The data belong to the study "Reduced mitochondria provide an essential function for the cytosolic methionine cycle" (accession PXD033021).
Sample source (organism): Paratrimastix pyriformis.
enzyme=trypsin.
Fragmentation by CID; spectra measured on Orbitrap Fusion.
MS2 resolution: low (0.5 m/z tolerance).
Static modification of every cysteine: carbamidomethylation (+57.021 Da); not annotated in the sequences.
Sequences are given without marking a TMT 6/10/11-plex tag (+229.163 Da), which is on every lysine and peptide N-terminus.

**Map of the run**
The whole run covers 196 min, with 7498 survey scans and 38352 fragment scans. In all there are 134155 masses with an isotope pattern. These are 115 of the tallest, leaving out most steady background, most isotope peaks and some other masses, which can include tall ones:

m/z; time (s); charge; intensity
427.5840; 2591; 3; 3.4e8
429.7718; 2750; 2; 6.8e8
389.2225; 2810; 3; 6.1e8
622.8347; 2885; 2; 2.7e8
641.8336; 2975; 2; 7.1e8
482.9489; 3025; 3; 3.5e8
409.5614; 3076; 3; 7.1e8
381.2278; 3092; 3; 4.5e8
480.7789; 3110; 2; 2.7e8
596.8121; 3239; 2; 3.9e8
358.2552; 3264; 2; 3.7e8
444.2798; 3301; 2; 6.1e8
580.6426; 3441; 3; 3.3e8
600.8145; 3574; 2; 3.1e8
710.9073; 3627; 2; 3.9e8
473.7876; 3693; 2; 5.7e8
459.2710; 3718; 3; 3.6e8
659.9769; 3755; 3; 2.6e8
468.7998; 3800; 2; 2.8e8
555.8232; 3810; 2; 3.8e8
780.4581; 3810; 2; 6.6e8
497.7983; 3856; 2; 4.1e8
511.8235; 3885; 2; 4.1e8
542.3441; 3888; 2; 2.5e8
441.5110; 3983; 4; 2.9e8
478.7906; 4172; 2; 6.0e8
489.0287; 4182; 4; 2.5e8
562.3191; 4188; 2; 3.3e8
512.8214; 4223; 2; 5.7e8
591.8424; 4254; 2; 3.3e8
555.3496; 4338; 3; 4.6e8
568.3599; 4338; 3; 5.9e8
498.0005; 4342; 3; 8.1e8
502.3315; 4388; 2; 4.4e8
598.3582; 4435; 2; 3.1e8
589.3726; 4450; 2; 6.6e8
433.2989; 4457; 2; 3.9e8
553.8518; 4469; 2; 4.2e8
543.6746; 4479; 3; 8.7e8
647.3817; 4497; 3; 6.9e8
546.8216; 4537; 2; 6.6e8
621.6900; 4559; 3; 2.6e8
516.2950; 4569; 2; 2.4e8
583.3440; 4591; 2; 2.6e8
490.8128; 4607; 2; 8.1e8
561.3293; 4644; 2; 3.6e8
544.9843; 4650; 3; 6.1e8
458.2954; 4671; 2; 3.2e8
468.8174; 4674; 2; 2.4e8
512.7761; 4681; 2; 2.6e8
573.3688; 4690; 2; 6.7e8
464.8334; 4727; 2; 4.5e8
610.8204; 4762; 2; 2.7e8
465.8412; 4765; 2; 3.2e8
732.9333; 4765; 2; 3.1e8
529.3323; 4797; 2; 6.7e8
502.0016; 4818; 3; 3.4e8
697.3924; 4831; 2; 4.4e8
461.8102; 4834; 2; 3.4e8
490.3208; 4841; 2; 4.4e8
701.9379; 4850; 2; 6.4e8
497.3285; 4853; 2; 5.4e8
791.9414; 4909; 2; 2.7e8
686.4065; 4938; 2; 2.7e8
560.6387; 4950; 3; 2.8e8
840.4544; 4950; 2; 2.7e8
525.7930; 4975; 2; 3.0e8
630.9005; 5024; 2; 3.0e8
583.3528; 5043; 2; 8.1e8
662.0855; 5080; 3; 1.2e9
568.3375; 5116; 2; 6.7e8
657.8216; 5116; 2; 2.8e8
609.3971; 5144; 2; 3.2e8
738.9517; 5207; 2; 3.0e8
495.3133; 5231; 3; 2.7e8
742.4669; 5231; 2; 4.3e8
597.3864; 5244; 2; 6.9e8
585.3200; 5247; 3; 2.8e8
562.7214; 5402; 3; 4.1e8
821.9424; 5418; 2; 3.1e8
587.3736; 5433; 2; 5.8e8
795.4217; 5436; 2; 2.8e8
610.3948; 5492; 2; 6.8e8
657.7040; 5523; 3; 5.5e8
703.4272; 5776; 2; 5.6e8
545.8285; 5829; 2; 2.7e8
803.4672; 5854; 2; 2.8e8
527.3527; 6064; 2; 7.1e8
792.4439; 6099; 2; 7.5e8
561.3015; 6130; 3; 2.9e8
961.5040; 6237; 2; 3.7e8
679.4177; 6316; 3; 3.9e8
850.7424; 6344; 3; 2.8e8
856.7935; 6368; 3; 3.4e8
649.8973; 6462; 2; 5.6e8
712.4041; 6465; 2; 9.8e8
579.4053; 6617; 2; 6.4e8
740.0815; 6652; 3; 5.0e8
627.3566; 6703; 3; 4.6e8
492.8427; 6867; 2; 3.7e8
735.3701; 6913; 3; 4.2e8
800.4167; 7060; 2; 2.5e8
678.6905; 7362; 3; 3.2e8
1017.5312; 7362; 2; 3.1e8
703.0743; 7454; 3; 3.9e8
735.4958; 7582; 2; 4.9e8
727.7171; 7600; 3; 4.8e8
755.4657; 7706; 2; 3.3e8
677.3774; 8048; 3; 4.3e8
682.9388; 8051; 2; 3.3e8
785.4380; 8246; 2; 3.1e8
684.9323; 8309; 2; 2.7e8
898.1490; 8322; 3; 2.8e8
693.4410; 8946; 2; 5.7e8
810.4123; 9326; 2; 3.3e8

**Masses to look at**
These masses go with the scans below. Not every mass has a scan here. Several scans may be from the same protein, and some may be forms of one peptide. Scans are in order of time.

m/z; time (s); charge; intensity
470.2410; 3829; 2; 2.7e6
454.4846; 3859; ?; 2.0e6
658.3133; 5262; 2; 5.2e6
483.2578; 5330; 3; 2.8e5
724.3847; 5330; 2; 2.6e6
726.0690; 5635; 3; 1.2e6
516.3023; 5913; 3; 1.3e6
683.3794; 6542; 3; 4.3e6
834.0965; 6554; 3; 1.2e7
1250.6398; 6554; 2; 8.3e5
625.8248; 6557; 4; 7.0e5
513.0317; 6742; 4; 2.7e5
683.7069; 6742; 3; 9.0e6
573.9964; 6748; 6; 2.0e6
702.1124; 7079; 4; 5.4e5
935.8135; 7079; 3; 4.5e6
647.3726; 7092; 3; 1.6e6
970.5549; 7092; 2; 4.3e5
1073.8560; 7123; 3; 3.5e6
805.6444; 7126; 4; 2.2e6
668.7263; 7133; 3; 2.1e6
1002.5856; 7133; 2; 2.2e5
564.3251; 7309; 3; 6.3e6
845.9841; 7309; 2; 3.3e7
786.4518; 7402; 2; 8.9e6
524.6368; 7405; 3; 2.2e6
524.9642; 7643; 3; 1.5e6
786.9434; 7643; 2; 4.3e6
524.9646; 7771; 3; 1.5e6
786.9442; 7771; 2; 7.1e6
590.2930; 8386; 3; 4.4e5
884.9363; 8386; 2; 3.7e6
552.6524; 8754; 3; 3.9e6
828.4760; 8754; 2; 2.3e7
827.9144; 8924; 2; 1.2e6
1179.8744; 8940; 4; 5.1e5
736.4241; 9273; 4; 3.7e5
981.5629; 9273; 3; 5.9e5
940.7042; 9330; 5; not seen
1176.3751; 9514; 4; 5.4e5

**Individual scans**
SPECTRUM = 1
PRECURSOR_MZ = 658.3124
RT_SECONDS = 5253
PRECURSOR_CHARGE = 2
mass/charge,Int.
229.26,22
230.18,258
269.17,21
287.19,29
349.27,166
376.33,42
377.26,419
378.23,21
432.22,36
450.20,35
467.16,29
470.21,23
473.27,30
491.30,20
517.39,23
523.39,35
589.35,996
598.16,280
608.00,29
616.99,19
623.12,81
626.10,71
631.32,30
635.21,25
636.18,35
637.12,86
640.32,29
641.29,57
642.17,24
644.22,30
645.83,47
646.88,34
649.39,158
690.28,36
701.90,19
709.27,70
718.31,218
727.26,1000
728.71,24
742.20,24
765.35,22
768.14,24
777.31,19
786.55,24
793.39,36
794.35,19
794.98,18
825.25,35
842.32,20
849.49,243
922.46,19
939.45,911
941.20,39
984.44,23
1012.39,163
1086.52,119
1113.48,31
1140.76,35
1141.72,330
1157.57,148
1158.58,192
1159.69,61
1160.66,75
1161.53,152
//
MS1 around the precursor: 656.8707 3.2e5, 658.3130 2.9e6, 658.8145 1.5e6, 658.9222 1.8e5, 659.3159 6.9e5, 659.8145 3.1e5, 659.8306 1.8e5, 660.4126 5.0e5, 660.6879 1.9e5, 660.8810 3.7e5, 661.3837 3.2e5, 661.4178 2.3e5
Fragment ions:
467.16 y_3 +YQ[+0.9840]R
598.16 y_4 +M
727.26 y_5 +E
939.45 y_7 +PD
470.21 y_7^2+
377.26 b_1 +F
589.35 b_3 +PD
718.31 b_4 +E
849.49 b_5 +M
1012.39 b_6 +Y
1141.72 b_7 +Q[+0.9840]
287.19 y_2-17
450.20 y_3-17
709.27 y_5-18
825.25 y_6-17
349.27 a_1
984.44 a_6
649.39 p-18^2+
378.23 b_1 M+1
Sequences that fit:
- FPDEMYQ[+0.9840]R | 99%
Protein: NAD(P) transhydrogenase, mitochondrial (PAPYR_8461, B0F474)

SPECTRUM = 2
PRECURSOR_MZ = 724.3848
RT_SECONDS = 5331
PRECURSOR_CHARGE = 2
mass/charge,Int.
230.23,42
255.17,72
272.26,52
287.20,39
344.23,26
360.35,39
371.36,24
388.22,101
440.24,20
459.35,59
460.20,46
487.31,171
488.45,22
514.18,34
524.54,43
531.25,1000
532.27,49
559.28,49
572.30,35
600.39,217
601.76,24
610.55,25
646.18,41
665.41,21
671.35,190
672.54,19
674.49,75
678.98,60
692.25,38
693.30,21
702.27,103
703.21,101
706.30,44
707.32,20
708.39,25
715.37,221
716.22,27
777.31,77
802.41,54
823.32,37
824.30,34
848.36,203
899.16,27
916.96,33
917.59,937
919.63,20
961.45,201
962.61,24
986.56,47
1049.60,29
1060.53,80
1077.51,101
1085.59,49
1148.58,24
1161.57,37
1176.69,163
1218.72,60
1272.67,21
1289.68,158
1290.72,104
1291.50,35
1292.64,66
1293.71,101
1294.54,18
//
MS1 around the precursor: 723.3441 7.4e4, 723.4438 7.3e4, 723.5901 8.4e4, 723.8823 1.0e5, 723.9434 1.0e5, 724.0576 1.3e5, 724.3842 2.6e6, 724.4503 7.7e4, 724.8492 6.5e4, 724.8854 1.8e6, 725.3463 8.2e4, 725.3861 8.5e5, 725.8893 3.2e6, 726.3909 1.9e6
Fragment ions:
272.26 y_2 +PR
371.36 y_3 +V
531.25 y_4 +C
777.31 y_6 +MD
848.36 y_7 +A
961.45 y_8 +I
1060.53 y_9 +V
1161.57 y_10 +T
287.20 b_1 +G
388.22 b_2 +T
487.31 b_3 +V
600.39 b_4 +I
671.35 b_5 +A
802.41 b_6 +M
917.59 b_7 +D
1077.51 b_8 +C
1176.69 b_9 +V
255.17 y_2-17
514.18 y_4-17
360.35 a_2
459.35 a_3
1049.60 a_8
1148.58 a_9
715.37 p-18^2+
488.45 b_3 M+1
532.27 y_4 M+1
672.54 b_5 M+1
962.61 y_8 M+1
Sequences that fit:
- GTVIAMDCVPR | 99%
Protein: NAD(P) transhydrogenase, mitochondrial (PAPYR_8461, B0F474)

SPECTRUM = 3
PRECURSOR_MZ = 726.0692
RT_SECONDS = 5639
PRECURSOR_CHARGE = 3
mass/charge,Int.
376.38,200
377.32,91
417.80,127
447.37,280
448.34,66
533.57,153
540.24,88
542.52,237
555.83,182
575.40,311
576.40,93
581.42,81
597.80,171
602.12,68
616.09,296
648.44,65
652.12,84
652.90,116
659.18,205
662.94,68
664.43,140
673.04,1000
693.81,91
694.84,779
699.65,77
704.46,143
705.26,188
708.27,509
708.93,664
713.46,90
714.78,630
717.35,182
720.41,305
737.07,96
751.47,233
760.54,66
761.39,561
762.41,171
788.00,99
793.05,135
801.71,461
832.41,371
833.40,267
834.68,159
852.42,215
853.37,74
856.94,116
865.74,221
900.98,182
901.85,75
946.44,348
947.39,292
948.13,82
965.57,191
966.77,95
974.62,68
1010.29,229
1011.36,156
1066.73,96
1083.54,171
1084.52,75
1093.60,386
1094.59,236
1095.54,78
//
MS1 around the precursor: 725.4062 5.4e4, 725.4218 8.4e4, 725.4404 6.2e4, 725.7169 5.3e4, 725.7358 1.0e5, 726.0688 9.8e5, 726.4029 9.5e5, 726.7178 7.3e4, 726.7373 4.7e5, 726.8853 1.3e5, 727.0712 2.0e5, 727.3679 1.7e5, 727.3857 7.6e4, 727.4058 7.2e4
Fragment ions:
447.37 y_2 +AK
575.40 y_3 +Q
704.46 y_4 +E
761.39 y_5 +G
832.41 y_6 +A
946.44 y_7 +N
1083.54 y_8 +H
542.52 y_8^2+
662.94 y_10^2+ +IQ
713.46 y_11^2+ +T
581.42 b_3 +FGF
751.47 b_5 +AV
852.42 b_6 +T
965.57 b_7 +I
1093.60 b_8 +Q
616.09 b_9^2+ +H
673.04 b_10^2+ +N
708.27 b_11^2+ +A
737.07 b_12^2+ +G
801.71 b_13^2+ +E
865.74 b_14^2+ +Q
376.38 y_1 or b_5^2+
900.98 b_15^2+ or y_15^2+
720.41 p-18^3+
448.34 y_2 M+1
576.40 y_3 M+1
762.41 y_5 M+1
853.37 b_6 M+1
966.77 b_7 M+1
1084.52 y_8 M+1
1094.59 b_8 M+1
Sequences that fit:
- FGFAVTIQHNAGEQAK | 99%
Protein: NAD(P) transhydrogenase, mitochondrial (PAPYR_8461, B0F474)

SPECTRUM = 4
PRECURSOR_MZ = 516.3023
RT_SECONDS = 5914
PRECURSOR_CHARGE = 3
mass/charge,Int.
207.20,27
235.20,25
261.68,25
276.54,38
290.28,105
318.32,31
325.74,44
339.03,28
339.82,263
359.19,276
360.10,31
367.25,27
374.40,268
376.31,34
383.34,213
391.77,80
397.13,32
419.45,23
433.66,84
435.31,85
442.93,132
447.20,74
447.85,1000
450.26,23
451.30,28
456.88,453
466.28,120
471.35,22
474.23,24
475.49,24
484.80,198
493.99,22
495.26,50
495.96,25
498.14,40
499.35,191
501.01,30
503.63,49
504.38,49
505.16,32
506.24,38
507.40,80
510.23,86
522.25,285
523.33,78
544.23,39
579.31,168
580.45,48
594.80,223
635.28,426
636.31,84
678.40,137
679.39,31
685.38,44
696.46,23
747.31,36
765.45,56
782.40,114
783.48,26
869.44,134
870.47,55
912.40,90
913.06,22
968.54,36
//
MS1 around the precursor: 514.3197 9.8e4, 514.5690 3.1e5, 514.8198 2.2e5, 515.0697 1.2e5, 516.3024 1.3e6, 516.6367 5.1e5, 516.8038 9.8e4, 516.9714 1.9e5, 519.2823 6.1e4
Fragment ions:
359.19 y_3 +PSR
522.25 y_4 +Y
635.28 y_5 +I
318.32 y_5^2+
782.40 y_6 +F
391.77 y_6^2+
869.44 y_7 +S
435.31 y_7^2+
968.54 y_8 +V
484.80 y_8^2+
367.25 b_1 +H
466.28 b_2 +V
579.31 b_3 +L
290.28 b_3^2+
678.40 b_4 +V
339.82 b_4^2+
765.45 b_5 +S
383.34 b_5^2+
912.40 b_6 +F
456.88 b_6^2+
594.80 b_8^2+ +IY
374.40 b_5-18^2+
447.85 b_6-18^2+
510.23 p-18^3+
360.10 y_3 M+1
523.33 y_4 M+1
580.45 b_3 M+1
636.31 y_5 M+1
679.39 b_4 M+1
783.48 y_6 M+1
870.47 y_7 M+1
Sequences that fit:
- HVLVSFIYPSR | 99%
Protein: NAD(P) transhydrogenase, mitochondrial (PAPYR_8461, B0F474)

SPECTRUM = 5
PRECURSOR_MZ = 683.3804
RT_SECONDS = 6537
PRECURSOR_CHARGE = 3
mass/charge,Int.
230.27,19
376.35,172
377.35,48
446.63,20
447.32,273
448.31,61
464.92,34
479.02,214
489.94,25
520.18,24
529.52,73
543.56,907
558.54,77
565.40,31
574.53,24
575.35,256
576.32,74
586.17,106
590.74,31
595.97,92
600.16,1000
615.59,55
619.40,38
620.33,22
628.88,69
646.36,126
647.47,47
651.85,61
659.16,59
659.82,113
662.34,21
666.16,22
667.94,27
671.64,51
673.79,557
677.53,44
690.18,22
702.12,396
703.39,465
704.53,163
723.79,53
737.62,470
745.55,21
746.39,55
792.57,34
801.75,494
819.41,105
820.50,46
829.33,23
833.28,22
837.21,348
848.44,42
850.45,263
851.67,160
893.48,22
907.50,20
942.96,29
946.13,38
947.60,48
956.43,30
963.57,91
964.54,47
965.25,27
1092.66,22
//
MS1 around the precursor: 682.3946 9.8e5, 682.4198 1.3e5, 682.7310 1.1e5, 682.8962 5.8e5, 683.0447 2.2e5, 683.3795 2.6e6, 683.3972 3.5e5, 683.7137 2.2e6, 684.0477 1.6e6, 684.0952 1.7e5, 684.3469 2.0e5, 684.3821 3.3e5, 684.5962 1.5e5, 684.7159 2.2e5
Fragment ions:
376.35 y_1 +K
447.32 y_2 +A
575.35 y_3 +Q
646.36 y_4 +A
703.39 y_5 +G
850.45 y_6 +F
963.57 y_7 +L
1092.66 y_8 +E
619.40 b_3 +FIE
819.41 b_5 +AE
956.43 b_6 +H
479.02 b_6^2+
543.56 b_7^2+ +E
600.16 b_8^2+ +L
673.79 b_9^2+ +F
702.12 b_10^2+ +G
737.62 b_11^2+ +A
801.75 b_12^2+ +Q
837.21 b_13^2+ +A
662.34 a_4
448.31 y_2 M+1
576.32 y_3 M+1
647.47 y_4 M+1
704.53 y_5 M+1
820.50 b_5 M+1
964.54 y_7 M+1
Sequences that fit:
- FIEAEHELFGAQAK | 99%
Protein: NAD(P) transhydrogenase, mitochondrial (PAPYR_8461, B0F474)

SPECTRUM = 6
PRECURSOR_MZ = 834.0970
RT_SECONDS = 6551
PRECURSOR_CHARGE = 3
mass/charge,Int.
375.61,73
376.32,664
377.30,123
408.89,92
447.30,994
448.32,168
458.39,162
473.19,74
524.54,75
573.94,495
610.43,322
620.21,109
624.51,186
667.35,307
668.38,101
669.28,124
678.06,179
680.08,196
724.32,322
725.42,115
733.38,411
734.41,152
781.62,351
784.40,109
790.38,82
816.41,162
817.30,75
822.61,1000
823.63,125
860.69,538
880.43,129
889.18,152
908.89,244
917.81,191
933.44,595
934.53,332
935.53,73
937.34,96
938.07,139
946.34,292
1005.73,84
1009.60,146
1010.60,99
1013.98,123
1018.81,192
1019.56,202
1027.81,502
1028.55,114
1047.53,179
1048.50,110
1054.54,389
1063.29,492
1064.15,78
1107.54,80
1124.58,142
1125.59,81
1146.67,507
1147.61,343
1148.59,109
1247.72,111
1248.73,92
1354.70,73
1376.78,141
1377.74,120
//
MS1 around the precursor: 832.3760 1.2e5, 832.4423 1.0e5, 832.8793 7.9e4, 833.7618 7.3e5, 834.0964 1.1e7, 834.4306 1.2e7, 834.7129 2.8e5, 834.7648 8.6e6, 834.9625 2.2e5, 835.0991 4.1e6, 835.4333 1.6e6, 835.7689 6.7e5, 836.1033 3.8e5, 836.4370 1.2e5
Fragment ions:
376.32 y_1 +K
447.30 y_2 +A
610.43 y_3 +Y
667.35 y_4 +G
724.32 y_5 +G
781.62 y_6 +G
1009.60 y_9 +GNG
1124.58 y_10 +D
1354.70 y_12 +TE
678.06 y_12^2+
784.40 y_14^2+ +NV
473.19 b_3 +GGE
620.21 b_4 +F
733.38 b_5 +L
933.44 b_7 +TV
1047.53 b_8 +N
524.54 b_8^2+
1146.67 b_9 +V
1247.72 b_10 +T
624.51 b_10^2+
1376.78 b_11 +E
860.69 b_15^2+
889.18 b_16^2+ +G
917.81 b_17^2+ +G
946.34 b_18^2+ +G
1027.81 b_19^2+ +Y
1063.29 b_20^2+ +A
1005.73 y_18-18^2+
816.41 b_6-18
680.08 b_11-18^2+
1019.56 a_8
377.30 y_1 M+1
448.32 y_2 M+1
668.38 y_4 M+1
725.42 y_5 M+1
734.41 b_5 M+1
817.30 b_6-18 M+1
934.53 b_7 M+1
1010.60 y_9 M+1
1048.50 b_8 M+1
1125.59 y_10 M+1
1147.61 b_9 M+1
1248.73 b_10 M+1
1377.74 b_11 M+1
Sequences that fit:
- GGEFLTVNVTEDGNGGGGYAK | 99%
Protein: NAD(P) transhydrogenase, mitochondrial (PAPYR_8461, B0F474)

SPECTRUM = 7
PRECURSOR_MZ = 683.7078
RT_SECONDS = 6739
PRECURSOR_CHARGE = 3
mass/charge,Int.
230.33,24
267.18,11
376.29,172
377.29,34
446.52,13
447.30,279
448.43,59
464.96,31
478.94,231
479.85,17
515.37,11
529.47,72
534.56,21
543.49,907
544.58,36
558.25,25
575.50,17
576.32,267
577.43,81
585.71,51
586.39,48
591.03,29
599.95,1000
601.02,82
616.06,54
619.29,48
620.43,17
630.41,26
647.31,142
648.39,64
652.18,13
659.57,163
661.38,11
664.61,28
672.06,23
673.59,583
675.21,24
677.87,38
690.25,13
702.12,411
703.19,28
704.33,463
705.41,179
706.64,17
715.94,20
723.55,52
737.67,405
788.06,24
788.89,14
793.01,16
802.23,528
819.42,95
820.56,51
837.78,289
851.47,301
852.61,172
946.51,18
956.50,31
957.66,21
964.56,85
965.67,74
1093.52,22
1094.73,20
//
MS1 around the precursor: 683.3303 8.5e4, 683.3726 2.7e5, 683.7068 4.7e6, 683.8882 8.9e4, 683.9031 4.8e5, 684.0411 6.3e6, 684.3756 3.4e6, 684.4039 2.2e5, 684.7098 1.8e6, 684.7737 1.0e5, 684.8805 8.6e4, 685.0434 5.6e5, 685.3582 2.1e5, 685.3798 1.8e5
Compared with scan 5, this peptide measures about 0.98 Da heavier. Recurring here: that scan's b_7^2+, b_8^2+, b_9^2+, b_10^2+, b_11^2+, b_12^2+, y_1 and y_2.
Fragment ions:
376.29 y_1 +K
447.30 y_2 +A
576.32 y_3 +Q[+0.9840]
647.31 y_4 +A
704.33 y_5 +G
851.47 y_6 +F
964.56 y_7 +L
1093.52 y_8 +E
616.06 y_9^2+ +H
715.94 y_11^2+ +AE
619.29 b_3 +FIE
819.42 b_5 +AE
956.50 b_6 +H
478.94 b_6^2+
543.49 b_7^2+ +E
599.95 b_8^2+ +L
673.59 b_9^2+ +F
702.12 b_10^2+ +G
737.67 b_11^2+ +A
802.23 b_12^2+ +Q[+0.9840]
837.78 b_13^2+ +A
630.41 y_4-17
448.43 y_2 M+1
577.43 y_3 M+1
620.43 b_3 M+1
648.39 y_4 M+1
705.41 y_5 M+1
820.56 b_5 M+1
852.61 y_6 M+1
957.66 b_6 M+1
Sequences that fit:
- FIEAEHELFGAQ[+0.9840]AK | 98%
Protein: NAD(P) transhydrogenase, mitochondrial (PAPYR_8461, B0F474)

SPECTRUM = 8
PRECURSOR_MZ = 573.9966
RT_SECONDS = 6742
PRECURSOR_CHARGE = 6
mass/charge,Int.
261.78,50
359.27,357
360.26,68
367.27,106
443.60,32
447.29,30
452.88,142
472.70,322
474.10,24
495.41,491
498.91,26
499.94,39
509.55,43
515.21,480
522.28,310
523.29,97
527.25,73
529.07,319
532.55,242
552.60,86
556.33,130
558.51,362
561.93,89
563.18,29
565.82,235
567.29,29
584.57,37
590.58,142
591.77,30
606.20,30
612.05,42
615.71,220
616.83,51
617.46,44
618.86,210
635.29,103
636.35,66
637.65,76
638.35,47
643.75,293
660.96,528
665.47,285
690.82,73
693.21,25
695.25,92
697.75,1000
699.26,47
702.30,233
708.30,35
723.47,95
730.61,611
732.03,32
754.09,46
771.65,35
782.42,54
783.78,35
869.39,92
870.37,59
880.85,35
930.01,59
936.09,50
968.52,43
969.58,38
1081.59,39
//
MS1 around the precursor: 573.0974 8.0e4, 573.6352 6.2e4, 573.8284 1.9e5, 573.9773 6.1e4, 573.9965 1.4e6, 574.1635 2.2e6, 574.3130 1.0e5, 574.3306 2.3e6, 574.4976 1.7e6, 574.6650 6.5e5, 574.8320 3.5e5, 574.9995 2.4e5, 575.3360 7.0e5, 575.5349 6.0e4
Compared with scan 4, the neutral mass is about 1892.05 Da heavier. Recurring here: that scan's b_1, y_3, y_4, y_5, y_6, y_7 and y_8.
Fragment ions:
359.27 y_3 +PSR
522.28 y_4 +Y
635.29 y_5 +I
782.42 y_6 +F
869.39 y_7 +S
968.52 y_8 +V
1081.59 y_9 +L
367.27 b_1 +H
499.94 b_7^2+
360.26 y_3 M+1
523.29 y_4 M+1
870.37 y_7 M+1
Sequences that fit:
- HPQLGVHEAELLKPNHVLVSFIYPSR | 98%
Protein: NAD(P) transhydrogenase, mitochondrial (PAPYR_8461, B0F474)

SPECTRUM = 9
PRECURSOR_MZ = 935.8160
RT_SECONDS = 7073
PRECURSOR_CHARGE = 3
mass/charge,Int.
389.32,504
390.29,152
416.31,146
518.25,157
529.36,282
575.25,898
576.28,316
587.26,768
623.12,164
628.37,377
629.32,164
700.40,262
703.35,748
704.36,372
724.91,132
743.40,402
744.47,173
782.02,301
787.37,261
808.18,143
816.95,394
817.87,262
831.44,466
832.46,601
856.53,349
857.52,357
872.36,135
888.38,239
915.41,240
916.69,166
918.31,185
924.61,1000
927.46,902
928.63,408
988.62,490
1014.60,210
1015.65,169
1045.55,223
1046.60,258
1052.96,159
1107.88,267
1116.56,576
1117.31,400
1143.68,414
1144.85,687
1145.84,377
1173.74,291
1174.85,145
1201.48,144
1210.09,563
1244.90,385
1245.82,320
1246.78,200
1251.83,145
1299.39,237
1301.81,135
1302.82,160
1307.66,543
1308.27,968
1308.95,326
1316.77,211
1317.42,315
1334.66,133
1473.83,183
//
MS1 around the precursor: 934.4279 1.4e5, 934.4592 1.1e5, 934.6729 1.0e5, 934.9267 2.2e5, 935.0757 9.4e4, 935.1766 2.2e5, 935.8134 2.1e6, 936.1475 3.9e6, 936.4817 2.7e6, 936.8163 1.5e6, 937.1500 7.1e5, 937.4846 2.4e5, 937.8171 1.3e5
Fragment ions:
389.32 y_3 +TIR
518.25 y_4 +E
575.25 y_5 +G
703.35 y_6 +Q
831.44 y_7 +Q
1045.55 y_9 +LT
1173.74 y_10 +Q
587.26 y_10^2+
529.36 b_3 +SVI
628.37 b_4 +V
743.40 b_5 +D
856.53 b_6 +L
927.46 b_7 +A
1014.60 b_8 +S
1143.68 b_9 +E
1301.81 b_11 +TG
816.95 b_14^2+ +GNC
1116.56 b_19^2+
1144.85 b_20^2+ +G
915.41 y_8-17
808.18 b_14-18^2+
416.31 b_2 or y_7^2+
390.29 y_3 M+1
576.28 y_5 M+1
629.32 b_4 M+1
704.36 y_6 M+1
744.47 b_5 M+1
928.63 b_7 M+1
1015.65 b_8 M+1
1174.85 y_10 M+1
Sequences that fit:
- SVIVDLASETGGNCQLTQQGETIR | 99%
Protein: NAD(P) transhydrogenase, mitochondrial (PAPYR_8461, B0F474)

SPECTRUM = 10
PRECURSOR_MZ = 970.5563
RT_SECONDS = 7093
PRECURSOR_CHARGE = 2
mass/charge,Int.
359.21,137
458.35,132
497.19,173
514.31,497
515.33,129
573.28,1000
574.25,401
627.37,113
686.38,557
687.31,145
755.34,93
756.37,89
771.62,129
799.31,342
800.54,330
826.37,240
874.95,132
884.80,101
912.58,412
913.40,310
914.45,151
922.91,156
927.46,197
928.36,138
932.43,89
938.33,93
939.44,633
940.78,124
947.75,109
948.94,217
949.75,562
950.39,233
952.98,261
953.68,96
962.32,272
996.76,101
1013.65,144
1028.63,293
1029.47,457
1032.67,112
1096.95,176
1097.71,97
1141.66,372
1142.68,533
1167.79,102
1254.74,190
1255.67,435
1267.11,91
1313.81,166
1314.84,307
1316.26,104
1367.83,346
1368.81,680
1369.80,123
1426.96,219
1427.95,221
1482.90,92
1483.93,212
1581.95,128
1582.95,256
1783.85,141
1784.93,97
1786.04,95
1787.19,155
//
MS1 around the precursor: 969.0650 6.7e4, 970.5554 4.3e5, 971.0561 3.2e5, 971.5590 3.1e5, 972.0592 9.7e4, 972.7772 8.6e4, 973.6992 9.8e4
Fragment ions:
514.31 y_4
627.37 y_5 +I
755.34 y_6 +Q
826.37 y_7 +A
927.46 y_8 +T
1028.63 y_9 +T
1141.66 y_10 +I
1254.74 y_11 +I
1367.83 y_12 +I
1482.90 y_13 +D
1581.95 y_14 +V
359.21 b_1 +E
458.35 b_2 +V
573.28 b_3 +D
686.38 b_4 +I
799.31 b_5 +I
912.58 b_6 +I
1013.65 b_7 +T
1313.81 b_10 +TAQ
1426.96 b_11 +I
497.19 y_4-17
1167.79 b_9-18
515.33 y_4 M+1
574.25 b_3 M+1
687.31 b_4 M+1
913.40 b_6 M+1
928.36 y_8 M+1
1427.95 b_11 M+1
Sequences that fit:
- EVDIIITTAQIPNQR | 99%
Protein: NAD(P) transhydrogenase, mitochondrial (PAPYR_8461, B0F474)

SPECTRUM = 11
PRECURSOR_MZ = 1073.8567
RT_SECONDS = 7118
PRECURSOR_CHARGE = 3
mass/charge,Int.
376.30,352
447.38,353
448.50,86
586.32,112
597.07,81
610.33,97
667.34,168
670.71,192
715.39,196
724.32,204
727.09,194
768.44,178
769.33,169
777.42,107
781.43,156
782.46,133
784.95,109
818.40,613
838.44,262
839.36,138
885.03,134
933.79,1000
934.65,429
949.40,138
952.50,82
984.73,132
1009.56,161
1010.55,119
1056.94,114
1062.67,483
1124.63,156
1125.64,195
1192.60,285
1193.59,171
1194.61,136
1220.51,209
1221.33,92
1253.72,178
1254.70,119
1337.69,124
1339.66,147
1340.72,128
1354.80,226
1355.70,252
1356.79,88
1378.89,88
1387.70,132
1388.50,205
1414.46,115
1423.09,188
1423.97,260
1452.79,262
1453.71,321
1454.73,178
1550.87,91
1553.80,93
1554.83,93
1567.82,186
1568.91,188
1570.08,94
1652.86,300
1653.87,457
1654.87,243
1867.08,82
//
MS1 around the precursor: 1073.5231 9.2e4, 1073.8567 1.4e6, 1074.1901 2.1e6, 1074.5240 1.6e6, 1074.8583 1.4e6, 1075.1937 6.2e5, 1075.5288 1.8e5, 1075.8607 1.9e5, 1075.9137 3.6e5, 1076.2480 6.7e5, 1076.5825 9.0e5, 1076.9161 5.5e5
Against scan 6, this peptide measures about 719.28 Da heavier. Shared peaks include that scan's y_2, y_3, y_4, y_5, y_6, y_9, y_10 and y_12. Moved by the same mass, divided by the ion's charge: that scan's b_3 to 1192.60 (b_9 here), b_4 to 1339.66 (b_10 here), b_5 to 1452.79 (b_11 here), b_7 to 1652.86 (b_13 here), b_15^2+ to 1220.51 (b_21^2+ here).
Fragment ions:
376.30 y_1 +K
447.38 y_2 +A
610.33 y_3 +Y
667.34 y_4 +G
724.32 y_5 +G
781.43 y_6 +G
838.44 y_7 +G
952.50 y_8 +N
1009.56 y_9 +G
1124.63 y_10 +D
1253.72 y_11 +E
1354.80 y_12 +T
1453.71 y_13 +V
1567.82 y_14 +N
586.32 b_3 +DQI
715.39 b_4 +E
949.40 b_6 +SM[+15.9949]
1192.60 b_9 +GGE
1339.66 b_10 +F
1452.79 b_11 +L
1553.80 b_12 +T
777.42 b_12^2+
1652.86 b_13 +V
933.79 b_15^2+ +NV
1220.51 b_21^2+
1423.09 b_26^2+
1337.69 y_12-17
1125.64 b_19-18^2+
448.50 y_2 M+1
839.36 y_7 M+1
1010.55 y_9 M+1
1193.59 b_9 M+1
1254.70 y_11 M+1
1340.72 b_10 M+1
1454.73 y_13 M+1
1554.83 b_12 M+1
1568.91 y_14 M+1
Sequences that fit:
- DQIESM[+15.9949]GGEFLTVNVTEDGNGGGGYAK | 99%
Protein: NAD(P) transhydrogenase, mitochondrial (PAPYR_8461, B0F474)

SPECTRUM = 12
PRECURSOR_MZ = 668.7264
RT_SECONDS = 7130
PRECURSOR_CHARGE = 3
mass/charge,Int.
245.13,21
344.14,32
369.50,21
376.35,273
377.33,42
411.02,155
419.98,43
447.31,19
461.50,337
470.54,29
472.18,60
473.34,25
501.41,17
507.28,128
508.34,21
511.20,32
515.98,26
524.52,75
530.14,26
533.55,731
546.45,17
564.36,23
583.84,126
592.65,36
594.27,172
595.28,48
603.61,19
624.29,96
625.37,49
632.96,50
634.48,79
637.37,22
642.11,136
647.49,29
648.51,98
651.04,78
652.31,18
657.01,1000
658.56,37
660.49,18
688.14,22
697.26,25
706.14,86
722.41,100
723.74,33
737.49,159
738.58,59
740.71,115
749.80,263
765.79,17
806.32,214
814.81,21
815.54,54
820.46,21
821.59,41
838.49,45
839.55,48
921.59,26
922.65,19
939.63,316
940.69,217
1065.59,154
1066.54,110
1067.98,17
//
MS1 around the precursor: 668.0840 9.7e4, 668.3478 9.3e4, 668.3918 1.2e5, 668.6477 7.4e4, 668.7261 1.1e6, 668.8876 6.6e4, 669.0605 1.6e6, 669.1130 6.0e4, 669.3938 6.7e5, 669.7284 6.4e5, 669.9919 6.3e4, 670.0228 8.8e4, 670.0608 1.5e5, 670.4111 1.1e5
Fragment ions:
376.35 y_1 +K
507.28 y_2 +M
594.27 y_3 +S
722.41 y_4 +Q
1065.59 y_7 +PM[+15.9949]V
533.55 y_7^2+
583.84 y_8^2+ +T
634.48 y_9^2+ +T
511.20 b_3 +API
624.29 b_4 +L
737.49 b_5 +I
838.49 b_6 +T
939.63 b_7 +T
642.11 b_10^2+ +PM[+15.9949]V
706.14 b_11^2+ +Q
749.80 b_12^2+ +S
820.46 b_6-18
921.59 b_7-18
461.50 b_7-18^2+
632.96 b_10-18^2+
740.71 b_12-18^2+
377.33 y_1 M+1
508.34 y_2 M+1
595.28 y_3 M+1
738.58 b_5 M+1
922.65 b_7-18 M+1
940.69 b_7 M+1
1066.54 y_7 M+1
Sequences that fit:
- APILITTPM[+15.9949]VQSMK | 99%
Protein: NAD(P) transhydrogenase, mitochondrial (PAPYR_8461, B0F474)

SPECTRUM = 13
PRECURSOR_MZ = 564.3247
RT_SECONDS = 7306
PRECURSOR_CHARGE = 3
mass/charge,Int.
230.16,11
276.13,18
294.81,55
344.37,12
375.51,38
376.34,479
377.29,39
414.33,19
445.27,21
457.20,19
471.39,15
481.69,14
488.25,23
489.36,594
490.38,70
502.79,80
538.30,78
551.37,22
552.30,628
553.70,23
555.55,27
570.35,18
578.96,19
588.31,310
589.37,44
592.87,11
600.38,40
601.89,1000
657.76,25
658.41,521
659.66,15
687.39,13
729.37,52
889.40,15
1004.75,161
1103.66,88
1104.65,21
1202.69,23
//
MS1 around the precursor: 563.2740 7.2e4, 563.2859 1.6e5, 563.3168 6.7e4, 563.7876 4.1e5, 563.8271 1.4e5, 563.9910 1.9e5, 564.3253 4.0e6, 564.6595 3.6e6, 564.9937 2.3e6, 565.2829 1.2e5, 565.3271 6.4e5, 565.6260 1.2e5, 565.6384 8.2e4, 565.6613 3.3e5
Fragment ions:
376.34 y_1 +K
489.36 y_2 +L
588.31 y_3 +V
294.81 y_3^2+
414.33 b_2 +AI
600.38 b_3 +W
729.37 b_4 +E
889.40 b_5 +C
445.27 b_5^2+
1004.75 b_6 +D
502.79 b_6^2+
1103.66 b_7 +V
552.30 b_7^2+
1202.69 b_8 +V
601.89 b_8^2+
658.41 b_9^2+ +L
377.29 y_1 M+1
490.38 y_2 M+1
589.37 y_3 M+1
1104.65 b_7 M+1
Sequences that fit:
- AIWECDVVLK | 99%
Protein: NAD(P) transhydrogenase, mitochondrial (PAPYR_8461, B0F474)

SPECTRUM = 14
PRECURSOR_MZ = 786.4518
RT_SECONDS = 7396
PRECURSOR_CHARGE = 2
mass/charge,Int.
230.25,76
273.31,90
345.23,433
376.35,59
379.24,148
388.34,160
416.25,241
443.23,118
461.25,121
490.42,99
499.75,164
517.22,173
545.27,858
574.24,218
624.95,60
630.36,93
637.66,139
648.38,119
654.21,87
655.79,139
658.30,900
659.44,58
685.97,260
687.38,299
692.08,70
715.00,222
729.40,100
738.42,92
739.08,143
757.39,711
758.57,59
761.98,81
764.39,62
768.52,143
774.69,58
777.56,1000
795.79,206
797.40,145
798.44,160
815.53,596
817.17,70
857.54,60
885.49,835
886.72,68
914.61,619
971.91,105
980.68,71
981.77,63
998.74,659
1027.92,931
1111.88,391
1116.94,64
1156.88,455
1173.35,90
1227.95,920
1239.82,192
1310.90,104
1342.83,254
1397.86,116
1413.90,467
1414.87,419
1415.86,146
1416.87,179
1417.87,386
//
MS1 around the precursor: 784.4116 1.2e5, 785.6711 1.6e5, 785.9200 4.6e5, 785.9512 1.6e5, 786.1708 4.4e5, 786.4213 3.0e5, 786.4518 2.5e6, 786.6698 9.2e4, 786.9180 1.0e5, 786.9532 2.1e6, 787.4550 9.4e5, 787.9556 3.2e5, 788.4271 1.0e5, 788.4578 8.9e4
Fragment ions:
461.25 y_4
574.24 y_5 +L
687.38 y_6 +L
815.53 y_7 +Q
914.61 y_8 +V
1027.92 y_9 +L
1156.88 y_10 +E
1227.95 y_11 +A
345.23 b_1 +D
416.25 b_2 +A
545.27 b_3 +E
658.30 b_4 +L
757.39 b_5 +V
885.49 b_6 +Q
998.74 b_7 +L
1111.88 b_8 +L
1239.82 b_9 +Q
1310.90 b_10 +A
1397.86 b_11 +S
443.23 y_4-18
798.44 y_7-17
980.68 b_7-18
388.34 a_2
517.22 a_3
630.36 a_4
729.40 a_5
857.54 a_6
777.56 p-18^2+
659.44 b_4 M+1
758.57 b_5 M+1
Sequences that fit:
- DAELVQLLQASR | 99%
Protein: NAD(P) transhydrogenase, mitochondrial (PAPYR_8461, B0F474)

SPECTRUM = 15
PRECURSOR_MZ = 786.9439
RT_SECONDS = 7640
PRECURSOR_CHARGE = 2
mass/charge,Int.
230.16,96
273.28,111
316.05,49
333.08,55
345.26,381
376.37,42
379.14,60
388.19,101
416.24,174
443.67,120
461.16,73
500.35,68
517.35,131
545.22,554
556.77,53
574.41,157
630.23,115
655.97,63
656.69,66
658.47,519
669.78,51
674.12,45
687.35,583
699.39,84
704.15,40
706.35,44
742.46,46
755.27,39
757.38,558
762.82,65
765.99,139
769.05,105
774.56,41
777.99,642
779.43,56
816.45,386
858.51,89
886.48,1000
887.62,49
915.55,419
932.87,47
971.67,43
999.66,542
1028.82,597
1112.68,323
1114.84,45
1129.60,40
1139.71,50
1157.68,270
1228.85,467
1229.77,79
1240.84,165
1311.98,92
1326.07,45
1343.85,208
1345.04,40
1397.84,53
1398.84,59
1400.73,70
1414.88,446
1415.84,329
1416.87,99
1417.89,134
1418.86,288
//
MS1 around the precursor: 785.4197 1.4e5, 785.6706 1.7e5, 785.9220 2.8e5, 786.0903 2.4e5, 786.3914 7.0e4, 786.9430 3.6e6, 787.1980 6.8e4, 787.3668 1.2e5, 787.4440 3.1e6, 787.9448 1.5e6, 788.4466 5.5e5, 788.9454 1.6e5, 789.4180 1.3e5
Relative to scan 14, this peptide measures about 0.98 Da heavier. Shared peaks include that scan's b_1, b_2, b_3, b_4, b_5, y_4, y_5 and y_6.
Fragment ions:
333.08 y_3 +ASR
461.16 y_4 +Q
574.41 y_5 +L
687.35 y_6 +L
816.45 y_7 +Q[+0.9840]
915.55 y_8 +V
1028.82 y_9 +L
1157.68 y_10 +E
1228.85 y_11 +A
345.26 b_1 +D
416.24 b_2 +A
545.22 b_3 +E
658.47 b_4 +L
757.38 b_5 +V
886.48 b_6 +Q[+0.9840]
999.66 b_7 +L
1112.68 b_8 +L
1240.84 b_9 +Q
1311.98 b_10 +A
1398.84 b_11 +S
316.05 y_3-17
1139.71 y_10-18
388.19 a_2
517.35 a_3
630.23 a_4
858.51 a_6
971.67 a_7
777.99 p-18^2+
887.62 b_6 M+1
1229.77 y_11 M+1
Sequences that fit:
- DAELVQ[+0.9840]LLQASR | 99%
Protein: NAD(P) transhydrogenase, mitochondrial (PAPYR_8461, B0F474)

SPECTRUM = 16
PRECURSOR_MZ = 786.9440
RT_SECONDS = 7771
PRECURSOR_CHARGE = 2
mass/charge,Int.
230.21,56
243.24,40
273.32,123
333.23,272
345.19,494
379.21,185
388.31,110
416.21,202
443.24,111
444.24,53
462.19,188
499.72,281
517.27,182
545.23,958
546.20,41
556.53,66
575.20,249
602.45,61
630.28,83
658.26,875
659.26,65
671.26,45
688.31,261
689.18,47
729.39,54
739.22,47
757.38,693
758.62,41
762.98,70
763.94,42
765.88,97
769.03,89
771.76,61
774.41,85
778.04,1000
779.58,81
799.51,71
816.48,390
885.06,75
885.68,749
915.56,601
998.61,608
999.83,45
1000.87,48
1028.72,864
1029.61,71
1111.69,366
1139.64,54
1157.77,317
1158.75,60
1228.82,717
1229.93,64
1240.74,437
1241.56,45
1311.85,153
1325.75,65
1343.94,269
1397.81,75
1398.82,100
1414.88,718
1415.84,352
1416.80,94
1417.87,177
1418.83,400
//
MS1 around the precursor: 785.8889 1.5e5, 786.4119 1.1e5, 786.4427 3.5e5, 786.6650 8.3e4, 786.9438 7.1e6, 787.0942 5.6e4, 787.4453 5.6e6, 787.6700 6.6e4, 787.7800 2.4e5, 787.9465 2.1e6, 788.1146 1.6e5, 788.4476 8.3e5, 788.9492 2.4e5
Same precursor as scan 15, but 2 min later. A modification may sit on another residue here, which would move the fragments between the two sites. Shared peaks include scan 15's b_10, b_11, y_3, y_7, y_8, y_9, y_10 and y_11.
Fragment ions:
333.23 y_3 +ASR
462.19 y_4 +Q[+0.9840]
575.20 y_5 +L
688.31 y_6 +L
816.48 y_7 +Q
915.56 y_8 +V
1028.72 y_9 +L
1157.77 y_10 +E
1228.82 y_11 +A
345.19 b_1 +D
416.21 b_2 +A
545.23 b_3 +E
658.26 b_4 +L
757.38 b_5 +V
885.68 b_6 +Q
998.61 b_7 +L
1111.69 b_8 +L
1240.74 b_9 +Q[+0.9840]
1311.85 b_10 +A
1398.82 b_11 +S
671.26 y_6-17
799.51 y_7-17
1139.64 y_10-18
388.31 a_2
517.27 a_3
630.28 a_4
729.39 a_5
778.04 p-18^2+
546.20 b_3 M+1
659.26 b_4 M+1
689.18 y_6 M+1
1029.61 y_9 M+1
1158.75 y_10 M+1
1229.93 y_11 M+1
1241.56 b_9 M+1
Sequences that fit:
- DAELVQLLQ[+0.9840]ASR | 99%
Protein: NAD(P) transhydrogenase, mitochondrial (PAPYR_8461, B0F474)

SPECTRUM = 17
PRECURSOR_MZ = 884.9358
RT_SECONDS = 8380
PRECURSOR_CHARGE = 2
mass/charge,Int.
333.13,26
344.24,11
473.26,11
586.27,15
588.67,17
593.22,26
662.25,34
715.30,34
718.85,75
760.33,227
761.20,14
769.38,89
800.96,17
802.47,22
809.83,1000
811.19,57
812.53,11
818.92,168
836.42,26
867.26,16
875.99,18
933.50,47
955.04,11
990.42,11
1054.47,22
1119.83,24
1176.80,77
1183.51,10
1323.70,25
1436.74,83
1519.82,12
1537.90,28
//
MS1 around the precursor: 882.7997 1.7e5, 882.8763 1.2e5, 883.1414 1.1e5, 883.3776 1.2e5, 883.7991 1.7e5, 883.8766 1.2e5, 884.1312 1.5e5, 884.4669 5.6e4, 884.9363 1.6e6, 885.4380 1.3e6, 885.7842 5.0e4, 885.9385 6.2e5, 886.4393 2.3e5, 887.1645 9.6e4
Fragment ions:
333.13 y_3 +TVN
593.22 y_5 +FL
836.42 y_8 +GGE
1054.47 y_10 +SM
473.26 b_2 +DQ
715.30 b_4 +IE
802.47 b_5 +S
933.50 b_6 +M
990.42 b_7 +G
1176.80 b_9 +GE
1323.70 b_10 +F
1436.74 b_11 +L
1537.90 b_12 +T
1519.82 b_12-18
Sequences that fit:
- DQIESMGGEFLTVN | 99%
Protein: NAD(P) transhydrogenase, mitochondrial (PAPYR_8461, B0F474)

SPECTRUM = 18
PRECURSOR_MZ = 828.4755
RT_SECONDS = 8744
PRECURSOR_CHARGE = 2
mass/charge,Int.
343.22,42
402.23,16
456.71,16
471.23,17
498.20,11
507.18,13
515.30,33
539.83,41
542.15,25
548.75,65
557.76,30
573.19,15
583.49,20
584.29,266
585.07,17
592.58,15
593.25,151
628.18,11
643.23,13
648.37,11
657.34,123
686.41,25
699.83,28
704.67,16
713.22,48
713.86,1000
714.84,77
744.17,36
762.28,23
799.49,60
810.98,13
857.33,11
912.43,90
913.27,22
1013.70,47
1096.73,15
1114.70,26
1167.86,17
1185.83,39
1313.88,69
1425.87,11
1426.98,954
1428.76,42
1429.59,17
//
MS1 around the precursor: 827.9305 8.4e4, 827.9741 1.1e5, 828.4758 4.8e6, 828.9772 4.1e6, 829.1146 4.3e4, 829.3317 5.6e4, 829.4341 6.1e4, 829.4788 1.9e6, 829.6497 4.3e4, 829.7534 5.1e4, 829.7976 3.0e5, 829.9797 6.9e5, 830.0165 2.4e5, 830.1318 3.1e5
Relative to scan 10, the neutral mass is about 284.16 Da lighter. Shared peaks include scan 10's b_4, b_5, b_6, b_7, b_10 and b_11. Shifted by that mass: scan 10's y_5 to 343.22 (y_3 here), y_7 to 542.15 (y_5 here).
Fragment ions:
343.22 y_3 +IPN
542.15 y_5 +AQ
686.41 b_4
799.49 b_5 +I
912.43 b_6 +I
1013.70 b_7 +T
1114.70 b_8 +T
1185.83 b_9 +A
1313.88 b_10 +Q
1426.98 b_11 +I
913.27 b_6 M+1
Sequences that fit:
- EVDIIITTAQIPN | 99%
Protein: NAD(P) transhydrogenase, mitochondrial (PAPYR_8461, B0F474)

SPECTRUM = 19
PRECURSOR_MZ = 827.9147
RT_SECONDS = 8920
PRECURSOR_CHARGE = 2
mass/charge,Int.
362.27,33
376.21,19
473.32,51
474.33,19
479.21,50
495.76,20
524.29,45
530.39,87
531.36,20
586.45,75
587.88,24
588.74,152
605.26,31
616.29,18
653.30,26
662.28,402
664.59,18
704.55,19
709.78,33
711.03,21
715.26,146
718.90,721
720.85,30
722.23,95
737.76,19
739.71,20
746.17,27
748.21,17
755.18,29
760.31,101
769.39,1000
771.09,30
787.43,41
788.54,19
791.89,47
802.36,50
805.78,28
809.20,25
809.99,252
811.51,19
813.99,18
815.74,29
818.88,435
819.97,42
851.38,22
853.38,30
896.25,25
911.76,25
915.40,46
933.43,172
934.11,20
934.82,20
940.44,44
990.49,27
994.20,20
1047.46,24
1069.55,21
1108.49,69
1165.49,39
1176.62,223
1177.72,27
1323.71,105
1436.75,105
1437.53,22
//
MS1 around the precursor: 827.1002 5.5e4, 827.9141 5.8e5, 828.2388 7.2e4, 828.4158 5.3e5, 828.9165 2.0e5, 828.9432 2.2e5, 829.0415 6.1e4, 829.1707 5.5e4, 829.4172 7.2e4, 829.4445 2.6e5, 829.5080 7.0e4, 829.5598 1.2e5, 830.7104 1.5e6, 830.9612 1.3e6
Against scan 17, the neutral mass is about 114.04 Da lighter. Recurring here: that scan's b_2, b_4, b_5, b_6, b_7, b_9, b_10 and b_11. Moved by the same mass: scan 17's y_5 to 479.21 (y_4 here), y_8 to 722.23 (y_7 here), y_10 to 940.44 (y_9 here).
Fragment ions:
479.21 y_4
722.23 y_7 +GGE
853.38 y_8 +M
940.44 y_9 +S
1069.55 y_10 +E
473.32 b_2 +DQ
586.45 b_3 +I
715.26 b_4 +E
802.36 b_5 +S
933.43 b_6 +M
990.49 b_7 +G
1047.46 b_8 +G
1176.62 b_9 +E
1323.71 b_10 +F
1436.75 b_11 +L
915.40 b_6-18
818.88 p-18^2+
474.33 b_2 M+1
1177.72 b_9 M+1
Sequences that fit:
- DQIESMGGEFLTV | 99%
Protein: NAD(P) transhydrogenase, mitochondrial (PAPYR_8461, B0F474)

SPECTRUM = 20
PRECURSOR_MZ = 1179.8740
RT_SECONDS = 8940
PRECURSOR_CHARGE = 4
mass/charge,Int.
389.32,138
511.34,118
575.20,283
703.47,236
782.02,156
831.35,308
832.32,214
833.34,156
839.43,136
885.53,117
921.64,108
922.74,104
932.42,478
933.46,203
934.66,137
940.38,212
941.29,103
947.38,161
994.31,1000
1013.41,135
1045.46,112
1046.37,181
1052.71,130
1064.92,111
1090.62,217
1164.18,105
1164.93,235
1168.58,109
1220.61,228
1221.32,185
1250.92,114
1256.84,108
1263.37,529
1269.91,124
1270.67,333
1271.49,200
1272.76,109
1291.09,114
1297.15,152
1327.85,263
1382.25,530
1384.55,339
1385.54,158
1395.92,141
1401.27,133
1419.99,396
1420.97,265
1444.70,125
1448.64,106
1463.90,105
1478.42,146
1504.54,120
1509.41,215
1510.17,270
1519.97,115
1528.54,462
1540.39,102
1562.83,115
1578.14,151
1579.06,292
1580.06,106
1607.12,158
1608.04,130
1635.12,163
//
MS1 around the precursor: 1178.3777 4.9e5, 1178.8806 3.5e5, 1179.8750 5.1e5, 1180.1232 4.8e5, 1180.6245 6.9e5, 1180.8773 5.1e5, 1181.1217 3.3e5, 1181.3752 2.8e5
Fragment ions:
389.32 y_3 +TIR
575.20 y_5 +GE
703.47 y_6 +Q
831.35 y_7 +Q
932.42 y_8 +T
1045.46 y_9 +L
1504.54 y_13
511.34 b_3 +API
1395.92 b_11
994.31 b_14^2+ +SM[+15.9949]K
1164.18 b_18^2+
1220.61 b_19^2+ +I
1270.67 b_20^2+ +V
1327.85 b_21^2+ +D
1384.55 b_22^2+ +L
1419.99 b_23^2+ +A
1607.12 b_27^2+
921.64 b_7-18
933.46 y_8 M+1
Sequences that fit:
- APILITTPMVQ[+0.9840]SM[+15.9949]KPGSVIVDLASETGGNCQLTQQGETIR | 20%
- APILITTPM[+15.9949]VQSMKPGSVIVDLASETGGNCQ[+0.9840]LTQQGETIR | 10%
- APILITTPMVQSM[+15.9949]KPGSVIVDLASETGGN[+0.9840]CQLTQQGETIR | 10%
- APILITTPMVQSM[+15.9949]KPGSVIVDLASETGGNCQ[+0.9840]LTQQGETIR | 10%
The fragments leave the site open.
Protein: NAD(P) transhydrogenase, mitochondrial (PAPYR_8461, B0F474), if the peptide is right

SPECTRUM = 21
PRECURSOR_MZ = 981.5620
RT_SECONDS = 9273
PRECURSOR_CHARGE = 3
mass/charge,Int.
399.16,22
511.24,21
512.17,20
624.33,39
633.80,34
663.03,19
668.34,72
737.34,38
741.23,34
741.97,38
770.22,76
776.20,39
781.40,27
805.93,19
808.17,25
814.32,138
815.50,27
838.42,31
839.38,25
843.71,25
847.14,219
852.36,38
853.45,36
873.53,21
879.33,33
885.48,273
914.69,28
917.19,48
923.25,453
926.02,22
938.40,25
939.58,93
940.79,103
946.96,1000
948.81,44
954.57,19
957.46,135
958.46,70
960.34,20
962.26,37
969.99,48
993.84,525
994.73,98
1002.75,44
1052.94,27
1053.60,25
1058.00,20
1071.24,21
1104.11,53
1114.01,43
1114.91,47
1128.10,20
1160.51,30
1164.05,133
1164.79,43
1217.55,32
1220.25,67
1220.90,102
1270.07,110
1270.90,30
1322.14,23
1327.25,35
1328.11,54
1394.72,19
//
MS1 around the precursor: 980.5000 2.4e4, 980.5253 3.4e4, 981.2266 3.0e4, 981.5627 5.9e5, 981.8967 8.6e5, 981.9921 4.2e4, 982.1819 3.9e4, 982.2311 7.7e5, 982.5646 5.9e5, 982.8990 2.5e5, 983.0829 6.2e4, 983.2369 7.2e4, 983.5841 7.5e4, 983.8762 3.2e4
Relative to scan 12, this peptide measures about 938.51 Da heavier. The peaks in common include that scan's b_3, b_4, b_6 and b_7. Moved by the same mass, divided by the ion's charge: that scan's y_7^2+ to 1002.75 (y_17^2+ here).
Fragment ions:
957.46 y_10
1002.75 y_17^2+
511.24 b_3 +API
624.33 b_4 +L
838.42 b_6 +IT
939.58 b_7 +T
993.84 b_14^2+
1164.05 b_18^2+
1220.25 b_19^2+ +I
1270.07 b_20^2+ +V
1327.25 b_21^2+ +D
958.46 y_10 M+1
Sequences that fit:
- APILITTPMVQSM[+15.9949]KPGSVIVDLAS | 90%
- APILITTPM[+15.9949]VQSMKPGSVIVDLAS | 10%
The fragments leave the site open.
Protein: NAD(P) transhydrogenase, mitochondrial (PAPYR_8461, B0F474)

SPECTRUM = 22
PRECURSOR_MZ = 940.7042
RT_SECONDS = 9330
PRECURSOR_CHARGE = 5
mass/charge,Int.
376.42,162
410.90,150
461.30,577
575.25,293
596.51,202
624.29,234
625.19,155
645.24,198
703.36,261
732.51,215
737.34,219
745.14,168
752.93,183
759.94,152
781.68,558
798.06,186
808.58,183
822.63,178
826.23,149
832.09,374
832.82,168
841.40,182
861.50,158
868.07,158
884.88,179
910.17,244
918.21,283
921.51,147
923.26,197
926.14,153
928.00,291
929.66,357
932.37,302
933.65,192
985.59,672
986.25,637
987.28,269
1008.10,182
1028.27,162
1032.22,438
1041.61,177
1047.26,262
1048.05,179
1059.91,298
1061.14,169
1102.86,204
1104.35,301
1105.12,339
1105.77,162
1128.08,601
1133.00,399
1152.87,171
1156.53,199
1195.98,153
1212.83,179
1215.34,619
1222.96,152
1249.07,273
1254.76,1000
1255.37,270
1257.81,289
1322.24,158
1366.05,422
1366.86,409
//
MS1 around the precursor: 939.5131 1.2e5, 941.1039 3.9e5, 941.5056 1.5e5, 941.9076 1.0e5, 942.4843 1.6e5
Fragment ions:
575.25 y_5
703.36 y_6 +Q
932.37 y_8 +TQ
752.93 y_13^2+
781.68 y_14^2+ +G
832.09 y_15^2+ +T
1032.22 y_19^2+
1195.98 y_22^2+ +IVD
1366.05 y_26^2+
1102.86 y_29^3+ +SMK
624.29 b_4
737.34 b_5 +I
985.59 b_14^2+
1156.53 y_10-17
921.51 b_7-18
Sequences that fit:
- APILITTPMVQSMKPGSVIVDLASETGGNCQLTQQGETIR | 90%
Protein: NAD(P) transhydrogenase, mitochondrial (PAPYR_8461, B0F474)

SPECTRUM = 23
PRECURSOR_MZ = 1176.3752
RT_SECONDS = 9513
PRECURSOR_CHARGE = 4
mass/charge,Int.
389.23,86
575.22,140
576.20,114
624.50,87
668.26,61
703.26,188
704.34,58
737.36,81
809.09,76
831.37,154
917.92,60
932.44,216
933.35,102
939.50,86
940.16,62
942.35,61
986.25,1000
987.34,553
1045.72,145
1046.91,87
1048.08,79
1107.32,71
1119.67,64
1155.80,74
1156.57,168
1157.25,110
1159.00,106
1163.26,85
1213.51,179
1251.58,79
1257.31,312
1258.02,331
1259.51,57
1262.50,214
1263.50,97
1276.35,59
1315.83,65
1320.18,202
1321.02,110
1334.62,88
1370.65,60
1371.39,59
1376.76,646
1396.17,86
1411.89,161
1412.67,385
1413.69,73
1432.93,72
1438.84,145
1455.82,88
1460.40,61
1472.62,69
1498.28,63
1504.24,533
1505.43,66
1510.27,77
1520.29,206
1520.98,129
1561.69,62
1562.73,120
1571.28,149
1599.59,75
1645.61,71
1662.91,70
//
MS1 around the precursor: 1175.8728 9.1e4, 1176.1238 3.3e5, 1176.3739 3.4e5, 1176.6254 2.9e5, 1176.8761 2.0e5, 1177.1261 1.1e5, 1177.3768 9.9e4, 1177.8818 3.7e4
Fragment ions:
389.23 y_3 +TIR
575.22 y_5 +GE
703.26 y_6 +Q
831.37 y_7 +Q
932.44 y_8 +T
1561.69 y_14
1662.91 y_15 +T
624.50 b_4
737.36 b_5 +I
939.50 b_7 +TT
986.25 b_14^2+
1262.50 b_20^2+
1320.18 b_21^2+ +D
1376.76 b_22^2+ +L
1411.89 b_23^2+ +A
1455.82 b_24^2+ +S
1520.29 b_25^2+ +E
1645.61 y_15-17
1156.57 y_10-17 or b_18^2+
704.34 y_6 M+1
933.35 y_8 M+1
Sequences that fit:
- APILITTPMVQ[+0.9840]SMKPGSVIVDLASETGGNCQLTQQGETIR picked at isotope +2 | 80%
- APILITTPMVQSMKPGSVIVDLASETGGNCQ[+0.9840]LTQQGETIR picked at isotope +2 | 5%
Protein: NAD(P) transhydrogenase, mitochondrial (PAPYR_8461, B0F474)

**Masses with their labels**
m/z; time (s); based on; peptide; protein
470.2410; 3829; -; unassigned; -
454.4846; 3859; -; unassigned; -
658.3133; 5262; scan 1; FPDEMYQ[+0.9840]R; NAD(P) transhydrogenase, mitochondrial (B0F474)
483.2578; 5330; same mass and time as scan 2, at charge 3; GTVIAMDCVPR; NAD(P) transhydrogenase, mitochondrial (B0F474)
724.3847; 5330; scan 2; GTVIAMDCVPR; NAD(P) transhydrogenase, mitochondrial (B0F474)
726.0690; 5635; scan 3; FGFAVTIQHNAGEQAK; NAD(P) transhydrogenase, mitochondrial (B0F474)
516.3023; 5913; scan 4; HVLVSFIYPSR; NAD(P) transhydrogenase, mitochondrial (B0F474)
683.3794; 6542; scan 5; FIEAEHELFGAQAK; NAD(P) transhydrogenase, mitochondrial (B0F474)
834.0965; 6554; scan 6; GGEFLTVNVTEDGNGGGGYAK; NAD(P) transhydrogenase, mitochondrial (B0F474)
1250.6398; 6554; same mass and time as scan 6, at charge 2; GGEFLTVNVTEDGNGGGGYAK; NAD(P) transhydrogenase, mitochondrial (B0F474)
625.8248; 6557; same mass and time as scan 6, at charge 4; GGEFLTVNVTEDGNGGGGYAK; NAD(P) transhydrogenase, mitochondrial (B0F474)
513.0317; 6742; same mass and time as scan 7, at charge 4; FIEAEHELFGAQ[+0.9840]AK; NAD(P) transhydrogenase, mitochondrial (B0F474)
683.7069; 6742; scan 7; FIEAEHELFGAQ[+0.9840]AK; NAD(P) transhydrogenase, mitochondrial (B0F474)
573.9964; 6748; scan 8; HPQLGVHEAELLKPNHVLVSFIYPSR; NAD(P) transhydrogenase, mitochondrial (B0F474)
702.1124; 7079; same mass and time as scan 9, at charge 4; SVIVDLASETGGNCQLTQQGETIR; NAD(P) transhydrogenase, mitochondrial (B0F474)
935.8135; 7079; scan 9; SVIVDLASETGGNCQLTQQGETIR; NAD(P) transhydrogenase, mitochondrial (B0F474)
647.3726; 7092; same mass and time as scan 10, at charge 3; EVDIIITTAQIPNQR; NAD(P) transhydrogenase, mitochondrial (B0F474)
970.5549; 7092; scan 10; EVDIIITTAQIPNQR; NAD(P) transhydrogenase, mitochondrial (B0F474)
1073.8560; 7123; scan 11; DQIESM[+15.9949]GGEFLTVNVTEDGNGGGGYAK; NAD(P) transhydrogenase, mitochondrial (B0F474)
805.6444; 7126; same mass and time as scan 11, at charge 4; DQIESM[+15.9949]GGEFLTVNVTEDGNGGGGYAK; NAD(P) transhydrogenase, mitochondrial (B0F474)
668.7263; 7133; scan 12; APILITTPM[+15.9949]VQSMK; NAD(P) transhydrogenase, mitochondrial (B0F474)
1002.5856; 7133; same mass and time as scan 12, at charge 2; APILITTPM[+15.9949]VQSMK; NAD(P) transhydrogenase, mitochondrial (B0F474)
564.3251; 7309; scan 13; AIWECDVVLK; NAD(P) transhydrogenase, mitochondrial (B0F474)
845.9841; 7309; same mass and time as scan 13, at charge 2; AIWECDVVLK; NAD(P) transhydrogenase, mitochondrial (B0F474)
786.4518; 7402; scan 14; DAELVQLLQASR; NAD(P) transhydrogenase, mitochondrial (B0F474)
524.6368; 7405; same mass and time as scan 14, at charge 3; DAELVQLLQASR; NAD(P) transhydrogenase, mitochondrial (B0F474)
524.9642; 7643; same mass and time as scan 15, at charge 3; DAELVQ[+0.9840]LLQASR; NAD(P) transhydrogenase, mitochondrial (B0F474)
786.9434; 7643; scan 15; DAELVQ[+0.9840]LLQASR; NAD(P) transhydrogenase, mitochondrial (B0F474)
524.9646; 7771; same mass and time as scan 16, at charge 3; DAELVQLLQ[+0.9840]ASR; NAD(P) transhydrogenase, mitochondrial (B0F474)
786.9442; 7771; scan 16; DAELVQLLQ[+0.9840]ASR; NAD(P) transhydrogenase, mitochondrial (B0F474)
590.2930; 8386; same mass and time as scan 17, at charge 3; DQIESMGGEFLTVN; NAD(P) transhydrogenase, mitochondrial (B0F474)
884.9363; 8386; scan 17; DQIESMGGEFLTVN; NAD(P) transhydrogenase, mitochondrial (B0F474)
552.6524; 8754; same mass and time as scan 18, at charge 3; EVDIIITTAQIPN; NAD(P) transhydrogenase, mitochondrial (B0F474)
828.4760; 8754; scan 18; EVDIIITTAQIPN; NAD(P) transhydrogenase, mitochondrial (B0F474)
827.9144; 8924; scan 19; DQIESMGGEFLTV; NAD(P) transhydrogenase, mitochondrial (B0F474)
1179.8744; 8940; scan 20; APILITTPMVQ[+0.9840]SM[+15.9949]KPGSVIVDLASETGGNCQLTQQGETIR (only a guess); NAD(P) transhydrogenase, mitochondrial (B0F474), if the peptide is right
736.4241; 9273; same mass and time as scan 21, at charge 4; APILITTPMVQSM[+15.9949]KPGSVIVDLAS (site uncertain); NAD(P) transhydrogenase, mitochondrial (B0F474)
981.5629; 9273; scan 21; APILITTPMVQSM[+15.9949]KPGSVIVDLAS (site uncertain); NAD(P) transhydrogenase, mitochondrial (B0F474)
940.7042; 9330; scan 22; APILITTPMVQSMKPGSVIVDLASETGGNCQLTQQGETIR; NAD(P) transhydrogenase, mitochondrial (B0F474)
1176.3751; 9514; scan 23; APILITTPMVQ[+0.9840]SMKPGSVIVDLASETGGNCQLTQQGETIR picked at isotope +2 (uncertain); NAD(P) transhydrogenase, mitochondrial (B0F474)

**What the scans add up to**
- Scans 1, 2, 3, 4, 5, 6, 7, 8, 9, 10, 11, 12, 13, 14, 15, 16, 17, 18, 19, 21, 22 and 23: 18 peptides of NAD(P) transhydrogenase, mitochondrial (PAPYR_8461, B0F474). These scans cover residues 563-586, 597-606, 613-661, 743-769 and 775-843 of its 1151 residues. Scan 20 may belong here too.